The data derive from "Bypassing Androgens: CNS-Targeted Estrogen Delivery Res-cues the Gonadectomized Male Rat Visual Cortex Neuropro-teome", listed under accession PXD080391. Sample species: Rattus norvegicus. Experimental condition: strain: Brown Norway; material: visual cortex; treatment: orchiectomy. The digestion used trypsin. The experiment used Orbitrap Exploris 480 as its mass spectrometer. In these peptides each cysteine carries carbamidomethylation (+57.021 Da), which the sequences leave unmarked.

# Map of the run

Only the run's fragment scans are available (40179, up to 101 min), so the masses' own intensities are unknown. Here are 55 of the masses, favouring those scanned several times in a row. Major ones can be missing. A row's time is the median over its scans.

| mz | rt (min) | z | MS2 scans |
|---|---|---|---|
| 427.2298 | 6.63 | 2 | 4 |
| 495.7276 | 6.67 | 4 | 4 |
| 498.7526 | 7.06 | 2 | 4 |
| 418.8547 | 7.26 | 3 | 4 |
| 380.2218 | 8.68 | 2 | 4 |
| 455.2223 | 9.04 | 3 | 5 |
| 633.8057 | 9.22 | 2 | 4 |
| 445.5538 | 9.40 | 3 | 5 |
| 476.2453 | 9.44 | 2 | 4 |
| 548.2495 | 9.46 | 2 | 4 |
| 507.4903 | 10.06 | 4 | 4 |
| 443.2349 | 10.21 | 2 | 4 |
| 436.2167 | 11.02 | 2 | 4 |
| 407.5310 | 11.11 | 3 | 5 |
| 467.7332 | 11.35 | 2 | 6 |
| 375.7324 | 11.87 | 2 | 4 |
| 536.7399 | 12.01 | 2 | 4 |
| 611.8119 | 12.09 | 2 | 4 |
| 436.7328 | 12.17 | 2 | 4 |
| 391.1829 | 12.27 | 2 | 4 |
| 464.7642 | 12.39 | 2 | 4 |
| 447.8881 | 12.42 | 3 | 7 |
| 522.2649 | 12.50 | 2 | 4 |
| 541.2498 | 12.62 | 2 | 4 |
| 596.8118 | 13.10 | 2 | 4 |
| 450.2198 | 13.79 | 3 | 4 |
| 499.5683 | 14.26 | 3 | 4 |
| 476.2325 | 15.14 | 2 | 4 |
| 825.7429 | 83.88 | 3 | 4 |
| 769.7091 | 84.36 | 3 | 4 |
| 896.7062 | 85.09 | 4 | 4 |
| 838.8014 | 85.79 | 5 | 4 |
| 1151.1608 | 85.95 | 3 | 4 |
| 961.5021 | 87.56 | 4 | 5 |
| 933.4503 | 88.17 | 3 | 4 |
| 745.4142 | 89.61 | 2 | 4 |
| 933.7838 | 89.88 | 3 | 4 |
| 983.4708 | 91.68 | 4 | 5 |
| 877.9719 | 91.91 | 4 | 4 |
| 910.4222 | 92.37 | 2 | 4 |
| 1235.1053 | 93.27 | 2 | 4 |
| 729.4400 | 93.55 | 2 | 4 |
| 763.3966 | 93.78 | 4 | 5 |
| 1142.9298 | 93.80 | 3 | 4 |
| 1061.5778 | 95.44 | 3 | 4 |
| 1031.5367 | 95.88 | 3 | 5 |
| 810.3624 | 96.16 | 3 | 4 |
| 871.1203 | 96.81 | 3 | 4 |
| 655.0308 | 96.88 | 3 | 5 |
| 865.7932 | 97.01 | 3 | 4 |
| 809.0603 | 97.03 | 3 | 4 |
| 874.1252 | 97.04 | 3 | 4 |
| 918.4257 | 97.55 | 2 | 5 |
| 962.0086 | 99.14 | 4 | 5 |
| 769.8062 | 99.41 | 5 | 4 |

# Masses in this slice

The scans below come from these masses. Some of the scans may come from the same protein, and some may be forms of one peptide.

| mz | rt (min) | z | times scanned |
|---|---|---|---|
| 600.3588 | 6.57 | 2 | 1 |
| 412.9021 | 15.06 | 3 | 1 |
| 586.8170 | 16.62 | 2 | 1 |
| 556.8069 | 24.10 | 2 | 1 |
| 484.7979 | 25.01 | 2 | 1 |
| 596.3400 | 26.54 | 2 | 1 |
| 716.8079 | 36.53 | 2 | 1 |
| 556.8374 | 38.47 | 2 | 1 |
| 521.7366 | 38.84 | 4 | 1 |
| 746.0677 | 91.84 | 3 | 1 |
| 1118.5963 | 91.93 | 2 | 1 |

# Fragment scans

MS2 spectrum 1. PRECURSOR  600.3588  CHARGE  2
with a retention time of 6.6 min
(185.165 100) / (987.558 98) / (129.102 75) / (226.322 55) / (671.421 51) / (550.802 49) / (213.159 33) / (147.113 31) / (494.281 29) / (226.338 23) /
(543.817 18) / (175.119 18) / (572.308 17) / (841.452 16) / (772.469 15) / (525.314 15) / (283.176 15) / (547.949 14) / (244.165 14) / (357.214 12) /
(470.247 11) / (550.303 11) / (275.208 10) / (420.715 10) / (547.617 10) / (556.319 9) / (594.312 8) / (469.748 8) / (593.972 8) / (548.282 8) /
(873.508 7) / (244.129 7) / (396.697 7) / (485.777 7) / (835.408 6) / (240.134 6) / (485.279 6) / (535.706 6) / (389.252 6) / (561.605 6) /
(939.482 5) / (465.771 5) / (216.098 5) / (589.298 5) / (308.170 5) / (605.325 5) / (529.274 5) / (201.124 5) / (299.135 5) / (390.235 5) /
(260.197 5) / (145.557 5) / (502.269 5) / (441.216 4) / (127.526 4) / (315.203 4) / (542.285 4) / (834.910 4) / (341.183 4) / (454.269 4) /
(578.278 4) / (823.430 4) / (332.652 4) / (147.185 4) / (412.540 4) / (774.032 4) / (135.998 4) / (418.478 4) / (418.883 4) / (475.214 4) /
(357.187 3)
Peptide candidates:
#1 LVGGTTPGKGGKK - 0.99
Source protein: Succinate--CoA ligase [ADP/GDP-forming] subunit alpha, mitochondrial (Suclg1, P13086)
Ions assigned: 147.11: y1 | 275.21: y2 | 389.25: y4 | 671.42: y7 | 772.47: y8 | 873.51: y9 | 465.77: y10²⁺ | 987.56: y11 | 494.28: y11²⁺ | 543.82: y12²⁺ | 213.16: b2 | 129.10: y1-H2O | 315.20: y3-NH3 | 485.28: y11-H2O²⁺ | 185.17: a2 | 216.10: GGT internal | 283.18: PGK internal | 525.31: PGKGGK internal | 485.78: y11-H2O²⁺ 13C

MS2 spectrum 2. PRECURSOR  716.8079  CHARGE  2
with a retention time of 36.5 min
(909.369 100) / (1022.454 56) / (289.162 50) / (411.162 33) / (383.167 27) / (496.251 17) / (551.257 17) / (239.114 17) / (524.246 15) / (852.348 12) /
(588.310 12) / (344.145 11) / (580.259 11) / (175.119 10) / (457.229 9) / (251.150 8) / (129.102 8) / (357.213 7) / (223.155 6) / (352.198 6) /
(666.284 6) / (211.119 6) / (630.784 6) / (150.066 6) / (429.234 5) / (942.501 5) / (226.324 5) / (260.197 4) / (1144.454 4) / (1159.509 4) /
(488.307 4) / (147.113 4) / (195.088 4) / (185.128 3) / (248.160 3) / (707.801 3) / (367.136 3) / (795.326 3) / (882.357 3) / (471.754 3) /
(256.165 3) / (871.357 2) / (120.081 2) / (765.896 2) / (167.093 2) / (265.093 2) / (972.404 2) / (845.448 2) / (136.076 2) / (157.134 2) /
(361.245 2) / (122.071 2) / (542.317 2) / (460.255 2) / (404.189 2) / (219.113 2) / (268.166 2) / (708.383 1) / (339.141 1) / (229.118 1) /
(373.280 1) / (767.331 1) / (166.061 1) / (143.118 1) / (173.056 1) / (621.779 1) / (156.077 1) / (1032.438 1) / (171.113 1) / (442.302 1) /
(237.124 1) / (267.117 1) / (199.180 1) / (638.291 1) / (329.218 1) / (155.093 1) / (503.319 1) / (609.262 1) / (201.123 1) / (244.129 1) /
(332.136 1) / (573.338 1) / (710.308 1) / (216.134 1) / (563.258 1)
Peptide candidates: unassigned

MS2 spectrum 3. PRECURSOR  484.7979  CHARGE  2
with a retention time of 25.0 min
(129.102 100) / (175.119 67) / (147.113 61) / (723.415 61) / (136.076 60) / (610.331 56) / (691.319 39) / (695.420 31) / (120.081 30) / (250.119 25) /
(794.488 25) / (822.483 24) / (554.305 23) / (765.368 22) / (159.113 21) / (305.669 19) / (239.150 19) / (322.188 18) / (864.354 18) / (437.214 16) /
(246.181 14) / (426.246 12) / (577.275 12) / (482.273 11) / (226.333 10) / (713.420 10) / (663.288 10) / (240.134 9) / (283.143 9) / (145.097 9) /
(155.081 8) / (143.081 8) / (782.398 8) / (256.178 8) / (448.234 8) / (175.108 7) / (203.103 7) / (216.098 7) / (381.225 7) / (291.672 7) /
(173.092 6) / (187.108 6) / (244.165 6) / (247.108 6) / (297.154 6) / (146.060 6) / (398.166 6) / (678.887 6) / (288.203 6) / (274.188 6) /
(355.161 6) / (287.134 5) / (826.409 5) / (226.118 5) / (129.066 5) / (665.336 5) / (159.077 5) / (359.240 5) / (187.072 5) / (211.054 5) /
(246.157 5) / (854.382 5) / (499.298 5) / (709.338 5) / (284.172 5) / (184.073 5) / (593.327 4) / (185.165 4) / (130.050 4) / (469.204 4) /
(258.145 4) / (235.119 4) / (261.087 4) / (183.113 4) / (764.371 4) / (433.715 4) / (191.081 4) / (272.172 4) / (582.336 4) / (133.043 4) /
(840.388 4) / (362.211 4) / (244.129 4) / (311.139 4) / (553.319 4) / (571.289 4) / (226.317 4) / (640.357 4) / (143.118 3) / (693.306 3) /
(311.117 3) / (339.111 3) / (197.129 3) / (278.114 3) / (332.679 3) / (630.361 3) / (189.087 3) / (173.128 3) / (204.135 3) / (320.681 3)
Peptide candidates:
#1 VRPEQLVK - 0.95
Source protein: Inter alpha-trypsin inhibitor, heavy chain 4 (Itih4, F7EYF5)
Ions assigned: 147.11: y1 | 246.18: y2 | 244.17: y4²⁺ | 713.42: y6 | 256.18: b2 | 482.27: b4 | 610.33: b5 | 305.67: b5²⁺ | 723.42: b6 | 362.21: b6²⁺ | 822.48: b7 | 129.10: y1-H2O | 239.15: b2-NH3 | 297.15: b5-NH3²⁺ | 582.34: a5 | 695.42: a6 | 794.49: a7 | 355.16: PEQ internal
Further peaks fit a co-eluting peptide: NYNECIR, 2+, precursor 484.72. Ions: 175.12: y1 | 278.11: b2 | 288.20: y2 | 448.23: y3 | 577.28: y4 | 691.32: y5 | 854.38: y6

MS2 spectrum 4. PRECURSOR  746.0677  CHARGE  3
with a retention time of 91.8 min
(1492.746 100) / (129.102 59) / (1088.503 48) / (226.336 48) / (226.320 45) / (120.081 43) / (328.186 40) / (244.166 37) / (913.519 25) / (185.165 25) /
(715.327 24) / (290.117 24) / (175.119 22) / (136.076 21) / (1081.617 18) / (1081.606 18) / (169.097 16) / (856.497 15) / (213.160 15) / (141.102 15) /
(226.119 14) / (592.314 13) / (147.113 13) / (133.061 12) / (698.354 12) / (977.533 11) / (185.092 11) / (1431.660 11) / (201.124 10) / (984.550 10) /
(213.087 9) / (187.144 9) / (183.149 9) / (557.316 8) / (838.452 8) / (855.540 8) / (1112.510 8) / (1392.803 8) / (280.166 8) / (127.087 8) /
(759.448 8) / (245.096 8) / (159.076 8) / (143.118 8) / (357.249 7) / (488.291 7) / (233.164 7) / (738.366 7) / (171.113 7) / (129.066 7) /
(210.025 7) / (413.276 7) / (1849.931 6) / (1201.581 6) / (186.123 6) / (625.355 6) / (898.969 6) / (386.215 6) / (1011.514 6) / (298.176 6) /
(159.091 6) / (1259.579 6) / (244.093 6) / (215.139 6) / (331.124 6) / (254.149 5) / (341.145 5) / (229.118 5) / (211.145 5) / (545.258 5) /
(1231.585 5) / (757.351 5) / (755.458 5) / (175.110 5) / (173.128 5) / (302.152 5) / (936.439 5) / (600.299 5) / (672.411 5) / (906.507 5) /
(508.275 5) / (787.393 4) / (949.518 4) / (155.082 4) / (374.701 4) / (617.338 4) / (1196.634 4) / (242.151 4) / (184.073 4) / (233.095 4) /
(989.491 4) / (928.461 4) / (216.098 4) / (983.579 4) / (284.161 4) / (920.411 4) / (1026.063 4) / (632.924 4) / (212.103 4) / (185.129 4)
Peptide candidates:
#1 VLDLPSLSSQDPAGPSLAMLPK - 0.99
Source protein: Inter alpha-trypsin inhibitor, heavy chain 4 (Itih4, F7EYF5)
Ions assigned: 147.11: y1 | 244.17: y2 | 357.25: y3 | 488.29: y4 | 280.17: y5²⁺ | 672.41: y6 | 759.45: y7 | 856.50: y8 | 913.52: y9 | 984.55: y10 | 1081.61: y11 | 1196.63: y12 | 213.16: b2 | 328.19: b3 | 625.36: b6 | 129.10: y1-H2O | 185.17: a2 | 226.12: PAG internal | 298.18: LPS internal | 331.12: SQD internal | 341.15: QDP internal | 600.30: PSLSSQ internal

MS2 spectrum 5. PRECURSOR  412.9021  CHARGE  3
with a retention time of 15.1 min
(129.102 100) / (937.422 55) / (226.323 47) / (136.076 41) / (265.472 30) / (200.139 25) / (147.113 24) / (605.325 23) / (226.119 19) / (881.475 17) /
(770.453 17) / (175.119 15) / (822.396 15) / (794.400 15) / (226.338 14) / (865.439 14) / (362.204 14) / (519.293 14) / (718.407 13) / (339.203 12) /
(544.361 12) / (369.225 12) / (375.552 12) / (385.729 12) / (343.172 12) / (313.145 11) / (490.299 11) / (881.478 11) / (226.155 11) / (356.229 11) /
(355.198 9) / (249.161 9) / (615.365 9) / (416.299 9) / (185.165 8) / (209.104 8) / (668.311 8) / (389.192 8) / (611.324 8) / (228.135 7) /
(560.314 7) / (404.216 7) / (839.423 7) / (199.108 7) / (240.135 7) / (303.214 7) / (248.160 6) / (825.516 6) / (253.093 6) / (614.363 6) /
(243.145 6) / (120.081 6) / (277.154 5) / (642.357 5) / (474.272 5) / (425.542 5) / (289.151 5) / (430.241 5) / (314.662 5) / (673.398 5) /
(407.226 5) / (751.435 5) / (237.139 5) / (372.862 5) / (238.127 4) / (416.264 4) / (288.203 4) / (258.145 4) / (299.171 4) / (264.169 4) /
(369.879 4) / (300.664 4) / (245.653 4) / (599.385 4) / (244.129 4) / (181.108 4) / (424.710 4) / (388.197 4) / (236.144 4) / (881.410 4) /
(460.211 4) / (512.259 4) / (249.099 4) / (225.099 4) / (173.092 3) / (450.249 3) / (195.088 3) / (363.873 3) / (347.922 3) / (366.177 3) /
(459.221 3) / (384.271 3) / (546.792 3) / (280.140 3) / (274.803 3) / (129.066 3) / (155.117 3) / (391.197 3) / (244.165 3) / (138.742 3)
Peptide candidates:
#1 KNIYIDKNTK - 0.99
Source protein: Succinate--CoA ligase [ADP/GDP-forming] subunit alpha, mitochondrial (Suclg1, P13086)
Ions assigned: 147.11: y1 | 248.16: y2 | 362.20: y3 | 490.30: y4 | 245.65: y4²⁺ | 605.33: y5 | 718.41: y6 | 881.48: y7 | 243.15: b2 | 356.23: b3 | 519.29: b4 | 129.10: y1-H2O | 173.09: y3-NH3²⁺ | 237.14: y4-NH3²⁺ | 226.12: b2-NH3 | 339.20: b3-NH3 | 614.36: b5-H2O | 407.23: parent-NH3³⁺ | 391.20: NIY internal | 459.22: DKNT internal | 136.08: Imm-Y

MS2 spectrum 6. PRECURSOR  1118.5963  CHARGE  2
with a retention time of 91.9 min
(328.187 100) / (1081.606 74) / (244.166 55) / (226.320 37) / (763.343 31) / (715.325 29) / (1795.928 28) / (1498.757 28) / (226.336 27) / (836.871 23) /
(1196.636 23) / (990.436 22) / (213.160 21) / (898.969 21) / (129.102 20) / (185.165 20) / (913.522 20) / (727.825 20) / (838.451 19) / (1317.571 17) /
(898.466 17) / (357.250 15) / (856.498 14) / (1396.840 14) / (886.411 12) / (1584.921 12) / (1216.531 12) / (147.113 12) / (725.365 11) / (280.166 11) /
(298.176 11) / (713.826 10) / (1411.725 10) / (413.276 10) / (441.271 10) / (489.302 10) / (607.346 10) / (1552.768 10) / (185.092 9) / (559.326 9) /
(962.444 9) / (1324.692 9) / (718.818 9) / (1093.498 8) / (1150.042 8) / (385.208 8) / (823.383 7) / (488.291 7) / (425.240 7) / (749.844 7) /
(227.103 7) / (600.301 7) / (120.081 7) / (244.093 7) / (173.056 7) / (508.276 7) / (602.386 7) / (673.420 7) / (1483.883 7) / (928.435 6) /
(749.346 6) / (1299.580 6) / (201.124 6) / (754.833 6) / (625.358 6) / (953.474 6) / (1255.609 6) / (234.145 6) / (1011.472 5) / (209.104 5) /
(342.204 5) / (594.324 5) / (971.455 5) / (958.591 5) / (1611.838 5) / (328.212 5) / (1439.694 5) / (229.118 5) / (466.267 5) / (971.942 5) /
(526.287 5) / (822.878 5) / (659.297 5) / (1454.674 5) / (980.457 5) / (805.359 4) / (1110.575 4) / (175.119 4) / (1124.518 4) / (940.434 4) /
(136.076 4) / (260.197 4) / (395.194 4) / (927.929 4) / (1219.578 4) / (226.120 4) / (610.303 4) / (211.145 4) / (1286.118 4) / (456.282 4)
Same neutral mass as scan 4, in a different charge state and at about the same time. Shared peaks include that scan's y1, y2, y3, y4, y8, y9, y11 and y12.
Peptide candidates:
#1 VLDLPSLSSQDPAGPSLAMLPK - 0.99
Source protein: Inter alpha-trypsin inhibitor, heavy chain 4 (Itih4, F7EYF5)
Ions assigned: 147.11: y1 | 244.17: y2 | 357.25: y3 | 488.29: y4 | 559.33: y5 | 856.50: y8 | 913.52: y9 | 1081.61: y11 | 1196.64: y12 | 1324.69: y13 | 1411.73: y14 | 1498.76: y15 | 1611.84: y16 | 1795.93: y18 | 898.47: y18²⁺ | 213.16: b2 | 328.19: b3 | 441.27: b4 | 625.36: b6 | 129.10: y1-H2O | 607.35: b6-H2O | 185.17: a2 | 413.28: a4 | 185.09: PS internal | 201.12: SL internal | 211.15: LP internal | 226.12: PAG internal | 229.12: LD internal | 244.09: QD internal | 280.17: LPS-H2O internal | 298.18: LPS internal | 342.20: LDL internal | 385.21: PSLS internal | 600.30: PSLSSQ internal | 898.97: y18²⁺ 13C
Further peaks fit a co-eluting peptide: NFTGRNDANPETHAFVTSPEIVTALAIAGTLK, 3+, precursor 1119.24. Ions: 260.20: y2 | 489.30: y5 | 602.39: y6 | 673.42: y7 | 805.36: b7 | 958.59: y10 | 990.44: b9 | 1216.53: b11 | 1396.84: y14 | 1584.92: y16

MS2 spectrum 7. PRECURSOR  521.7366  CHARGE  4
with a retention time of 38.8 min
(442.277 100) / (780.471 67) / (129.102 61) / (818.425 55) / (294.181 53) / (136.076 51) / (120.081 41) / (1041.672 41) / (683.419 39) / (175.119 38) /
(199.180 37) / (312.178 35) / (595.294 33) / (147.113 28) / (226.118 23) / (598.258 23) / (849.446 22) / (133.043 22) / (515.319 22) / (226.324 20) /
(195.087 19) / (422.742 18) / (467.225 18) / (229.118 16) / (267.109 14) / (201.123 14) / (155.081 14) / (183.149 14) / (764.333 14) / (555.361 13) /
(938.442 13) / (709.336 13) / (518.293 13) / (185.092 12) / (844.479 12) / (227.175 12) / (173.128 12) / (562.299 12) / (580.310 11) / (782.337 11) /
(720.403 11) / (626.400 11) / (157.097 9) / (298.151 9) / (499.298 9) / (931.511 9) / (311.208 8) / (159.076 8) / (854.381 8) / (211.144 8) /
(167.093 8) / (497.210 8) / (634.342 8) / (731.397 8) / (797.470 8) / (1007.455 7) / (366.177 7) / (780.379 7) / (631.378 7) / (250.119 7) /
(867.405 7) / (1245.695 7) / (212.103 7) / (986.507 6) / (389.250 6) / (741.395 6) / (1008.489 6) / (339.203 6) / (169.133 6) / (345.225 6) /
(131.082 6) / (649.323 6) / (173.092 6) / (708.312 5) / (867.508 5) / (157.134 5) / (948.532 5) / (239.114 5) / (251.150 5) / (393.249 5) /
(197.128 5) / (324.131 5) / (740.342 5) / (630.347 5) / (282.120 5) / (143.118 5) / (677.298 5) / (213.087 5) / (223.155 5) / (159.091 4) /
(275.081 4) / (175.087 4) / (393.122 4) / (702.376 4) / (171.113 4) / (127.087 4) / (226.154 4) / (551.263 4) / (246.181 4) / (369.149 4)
Peptide candidates:
#1 HEVTICNYEASANPADHR - 0.99
Source protein: PITH domain-containing protein 1 (Pithd1, A0A8I6AJ04)
Ions assigned: 175.12: y1 | 312.18: y2 | 595.29: y5 | 298.15: y5²⁺ | 709.34: y6 | 780.38: y7 | 867.41: y8 | 938.44: y9 | 267.11: b2 | 366.18: b3 | 467.23: b4 | 580.31: b5 | 740.34: b6 | 854.38: b7 | 562.30: b5-H2O | 239.11: a2 | 133.04: Imm-C(cam) | 136.08: Imm-Y

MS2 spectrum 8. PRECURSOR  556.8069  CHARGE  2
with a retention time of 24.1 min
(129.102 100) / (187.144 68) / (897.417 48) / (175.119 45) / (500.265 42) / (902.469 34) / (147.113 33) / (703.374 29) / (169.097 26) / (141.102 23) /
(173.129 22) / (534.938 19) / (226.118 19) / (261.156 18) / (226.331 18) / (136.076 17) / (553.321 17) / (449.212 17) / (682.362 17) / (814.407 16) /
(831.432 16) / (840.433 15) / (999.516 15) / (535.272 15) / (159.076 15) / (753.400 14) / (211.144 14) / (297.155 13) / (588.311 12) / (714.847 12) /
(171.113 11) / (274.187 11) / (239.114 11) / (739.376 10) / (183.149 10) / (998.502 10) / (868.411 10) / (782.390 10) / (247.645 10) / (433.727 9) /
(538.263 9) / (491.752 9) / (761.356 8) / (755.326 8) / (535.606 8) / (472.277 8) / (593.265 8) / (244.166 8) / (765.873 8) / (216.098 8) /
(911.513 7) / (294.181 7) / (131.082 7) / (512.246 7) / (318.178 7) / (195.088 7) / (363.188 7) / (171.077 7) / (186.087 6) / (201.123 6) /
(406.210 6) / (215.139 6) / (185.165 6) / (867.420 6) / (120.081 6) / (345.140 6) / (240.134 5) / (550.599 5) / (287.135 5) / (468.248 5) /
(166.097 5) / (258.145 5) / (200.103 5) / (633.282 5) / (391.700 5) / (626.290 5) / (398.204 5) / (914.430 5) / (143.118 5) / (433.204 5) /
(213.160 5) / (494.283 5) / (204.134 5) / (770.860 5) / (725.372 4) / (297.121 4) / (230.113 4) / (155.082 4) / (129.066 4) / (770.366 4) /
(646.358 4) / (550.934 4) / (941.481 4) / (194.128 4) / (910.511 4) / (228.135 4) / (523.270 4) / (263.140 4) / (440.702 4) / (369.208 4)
Peptide candidates:
#1 IPAQGGTNINK - 0.99
Source protein: Inter alpha-trypsin inhibitor, heavy chain 4 (Itih4, F7EYF5)
Ions assigned: 147.11: y1 | 261.16: y2 | 646.36: y6 | 703.37: y7 | 831.43: y8 | 902.47: y9 | 999.52: y10 | 500.27: y10²⁺ | 211.14: b2 | 739.38: b8 | 129.10: y1-H2O | 814.41: y8-NH3 | 491.75: y10-NH3²⁺ | 183.15: a2 | 216.10: GGT internal | 297.16: PAQ internal | 512.25: PAQGGT internal

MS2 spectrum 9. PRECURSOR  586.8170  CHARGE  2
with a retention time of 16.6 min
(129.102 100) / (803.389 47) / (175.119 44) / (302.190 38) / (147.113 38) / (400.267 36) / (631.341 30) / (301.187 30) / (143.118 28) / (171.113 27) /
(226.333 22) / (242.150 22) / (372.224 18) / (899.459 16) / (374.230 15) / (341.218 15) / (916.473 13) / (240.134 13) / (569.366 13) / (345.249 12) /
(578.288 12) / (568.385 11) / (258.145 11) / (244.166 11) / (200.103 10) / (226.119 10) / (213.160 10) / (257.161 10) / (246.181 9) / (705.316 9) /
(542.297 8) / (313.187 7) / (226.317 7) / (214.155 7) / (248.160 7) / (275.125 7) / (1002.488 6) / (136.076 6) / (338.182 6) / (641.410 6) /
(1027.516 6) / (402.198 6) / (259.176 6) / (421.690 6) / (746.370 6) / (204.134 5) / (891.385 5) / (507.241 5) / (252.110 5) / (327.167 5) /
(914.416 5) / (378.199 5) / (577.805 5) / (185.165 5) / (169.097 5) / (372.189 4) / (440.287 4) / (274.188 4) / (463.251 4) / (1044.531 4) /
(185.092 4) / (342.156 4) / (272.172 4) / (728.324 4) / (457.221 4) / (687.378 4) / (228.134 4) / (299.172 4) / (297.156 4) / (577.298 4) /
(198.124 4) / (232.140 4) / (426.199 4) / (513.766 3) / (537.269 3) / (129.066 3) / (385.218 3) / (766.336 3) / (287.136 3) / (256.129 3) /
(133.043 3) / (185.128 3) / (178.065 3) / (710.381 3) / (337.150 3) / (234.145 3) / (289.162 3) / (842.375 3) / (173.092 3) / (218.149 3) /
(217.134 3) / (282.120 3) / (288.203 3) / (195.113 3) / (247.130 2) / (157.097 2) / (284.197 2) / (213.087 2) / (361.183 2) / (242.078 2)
Peptide candidates:
#1 KQGLDPASQTK - 0.99
Source protein: Kinesin light chain (Klc2, A0A8I5Y868)
Ions assigned: 147.11: y1 | 248.16: y2 | 463.25: y4 | 631.34: y6 | 746.37: y7 | 916.47: y9 | 1044.53: y10 | 257.16: b2 | 542.30: b5 | 710.38: b7 | 513.77: b10²⁺ | 129.10: y1-H2O | 240.13: b2-NH3 | 297.16: b3-NH3

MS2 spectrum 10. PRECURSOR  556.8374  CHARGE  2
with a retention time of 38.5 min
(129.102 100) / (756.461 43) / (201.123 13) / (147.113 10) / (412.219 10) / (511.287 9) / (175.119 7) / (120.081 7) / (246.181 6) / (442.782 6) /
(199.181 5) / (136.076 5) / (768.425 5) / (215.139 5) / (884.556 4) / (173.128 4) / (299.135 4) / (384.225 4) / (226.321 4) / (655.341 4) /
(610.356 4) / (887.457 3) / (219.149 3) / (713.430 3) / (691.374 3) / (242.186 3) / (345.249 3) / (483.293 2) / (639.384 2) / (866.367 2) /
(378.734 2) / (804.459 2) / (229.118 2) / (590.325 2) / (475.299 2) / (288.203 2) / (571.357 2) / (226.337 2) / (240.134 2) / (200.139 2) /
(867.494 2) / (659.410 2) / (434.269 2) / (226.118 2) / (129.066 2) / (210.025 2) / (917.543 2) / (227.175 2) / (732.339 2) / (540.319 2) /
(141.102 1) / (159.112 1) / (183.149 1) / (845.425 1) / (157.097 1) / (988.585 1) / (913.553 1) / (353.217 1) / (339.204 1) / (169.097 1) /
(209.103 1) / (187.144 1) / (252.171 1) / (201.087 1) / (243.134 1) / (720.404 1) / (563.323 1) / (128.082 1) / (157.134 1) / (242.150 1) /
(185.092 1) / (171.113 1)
Peptide candidates:
#1 DLKPSNIVVK - 0.99
Source protein: Mitogen-activated protein kinase 10 (Mapk10, P49187) (or a close relative)
Ions assigned: 147.11: y1 | 246.18: y2 | 345.25: y3 | 659.41: y6 | 756.46: y7 | 378.73: y7²⁺ | 884.56: y8 | 442.78: y8²⁺ | 229.12: b2 | 655.34: b6 | 768.43: b7 | 867.49: b8 | 129.10: y1-H2O | 434.27: y8-NH3²⁺ | 339.20: b3-H2O | 201.12: a2 | 299.14: PSN internal | 412.22: PSNI internal | 511.29: PSNIV internal | 610.36: PSNIVV internal

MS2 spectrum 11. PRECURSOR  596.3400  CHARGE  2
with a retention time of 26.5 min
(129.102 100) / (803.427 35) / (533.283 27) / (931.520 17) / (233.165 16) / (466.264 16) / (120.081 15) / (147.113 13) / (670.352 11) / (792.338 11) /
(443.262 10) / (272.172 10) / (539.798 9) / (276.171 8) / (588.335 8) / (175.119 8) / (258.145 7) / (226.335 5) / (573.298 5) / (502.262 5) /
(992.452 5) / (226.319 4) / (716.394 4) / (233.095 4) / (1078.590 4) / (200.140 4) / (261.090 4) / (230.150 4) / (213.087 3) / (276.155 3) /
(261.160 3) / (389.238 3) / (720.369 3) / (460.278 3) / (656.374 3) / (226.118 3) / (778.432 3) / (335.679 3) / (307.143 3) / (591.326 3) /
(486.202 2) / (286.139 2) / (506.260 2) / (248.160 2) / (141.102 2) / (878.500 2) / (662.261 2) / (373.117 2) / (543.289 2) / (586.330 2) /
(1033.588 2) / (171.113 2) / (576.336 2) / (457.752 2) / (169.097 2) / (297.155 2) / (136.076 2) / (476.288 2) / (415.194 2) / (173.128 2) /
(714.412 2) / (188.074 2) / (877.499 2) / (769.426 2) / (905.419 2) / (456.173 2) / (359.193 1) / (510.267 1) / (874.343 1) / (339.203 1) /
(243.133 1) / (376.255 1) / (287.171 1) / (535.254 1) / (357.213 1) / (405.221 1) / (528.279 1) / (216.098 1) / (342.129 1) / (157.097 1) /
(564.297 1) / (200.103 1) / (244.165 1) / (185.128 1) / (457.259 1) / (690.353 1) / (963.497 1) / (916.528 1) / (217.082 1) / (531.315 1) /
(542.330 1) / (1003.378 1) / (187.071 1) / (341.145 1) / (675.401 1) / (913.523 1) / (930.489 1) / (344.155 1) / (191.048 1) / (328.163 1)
Peptide candidates:
#1 IFKSQGAALEK - 0.99
Source protein: Malate dehydrogenase, cytoplasmic (Mdh1, O88989)
Ions assigned: 147.11: y1 | 276.16: y2 | 389.24: y3 | 460.28: y4 | 531.32: y5 | 588.34: y6 | 716.39: y7 | 931.52: y9 | 466.26: y9²⁺ | 1078.59: y10 | 539.80: y10²⁺ | 261.16: b2 | 476.29: b4 | 916.53: b9 | 129.10: y1-H2O | 258.15: y2-H2O | 457.26: y9-H2O²⁺ | 457.75: y9-NH3²⁺ | 586.33: b5-H2O | 233.17: a2 | 200.10: GAA internal | 328.16: QGAA internal | 344.16: SQGA internal | 120.08: Imm-F

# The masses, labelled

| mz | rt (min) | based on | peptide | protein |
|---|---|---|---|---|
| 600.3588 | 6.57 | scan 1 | LVGGTTPGKGGKK | Suclg1 |
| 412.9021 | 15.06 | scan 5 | KNIYIDKNTK | Suclg1 |
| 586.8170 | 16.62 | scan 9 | KQGLDPASQTK | Klc2 |
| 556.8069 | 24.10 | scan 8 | IPAQGGTNINK | Itih4 |
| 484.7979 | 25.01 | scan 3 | VRPEQLVK | Itih4 |
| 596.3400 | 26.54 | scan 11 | IFKSQGAALEK | Mdh1 |
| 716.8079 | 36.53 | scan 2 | unassigned | - |
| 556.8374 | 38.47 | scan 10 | DLKPSNIVVK | Mapk10 (or a close relative) |
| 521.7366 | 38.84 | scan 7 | HEVTICNYEASANPADHR | Pithd1 |
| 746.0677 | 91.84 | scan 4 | VLDLPSLSSQDPAGPSLAMLPK | Itih4 |
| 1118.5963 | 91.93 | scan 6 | VLDLPSLSSQDPAGPSLAMLPK | Itih4 |

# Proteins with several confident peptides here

- Scans 1 and 5: 2 peptides of Succinate--CoA ligase [ADP/GDP-forming] subunit alpha, mitochondrial (Suclg1, P13086). These scans cover residues 48-57 and 82-94 of its 346 residues.
- Scans 3, 4, 6 and 8: 3 peptides of Inter alpha-trypsin inhibitor, heavy chain 4 (Itih4, F7EYF5). These scans cover residues 163-170, 344-354 and 700-721 of its 933 residues.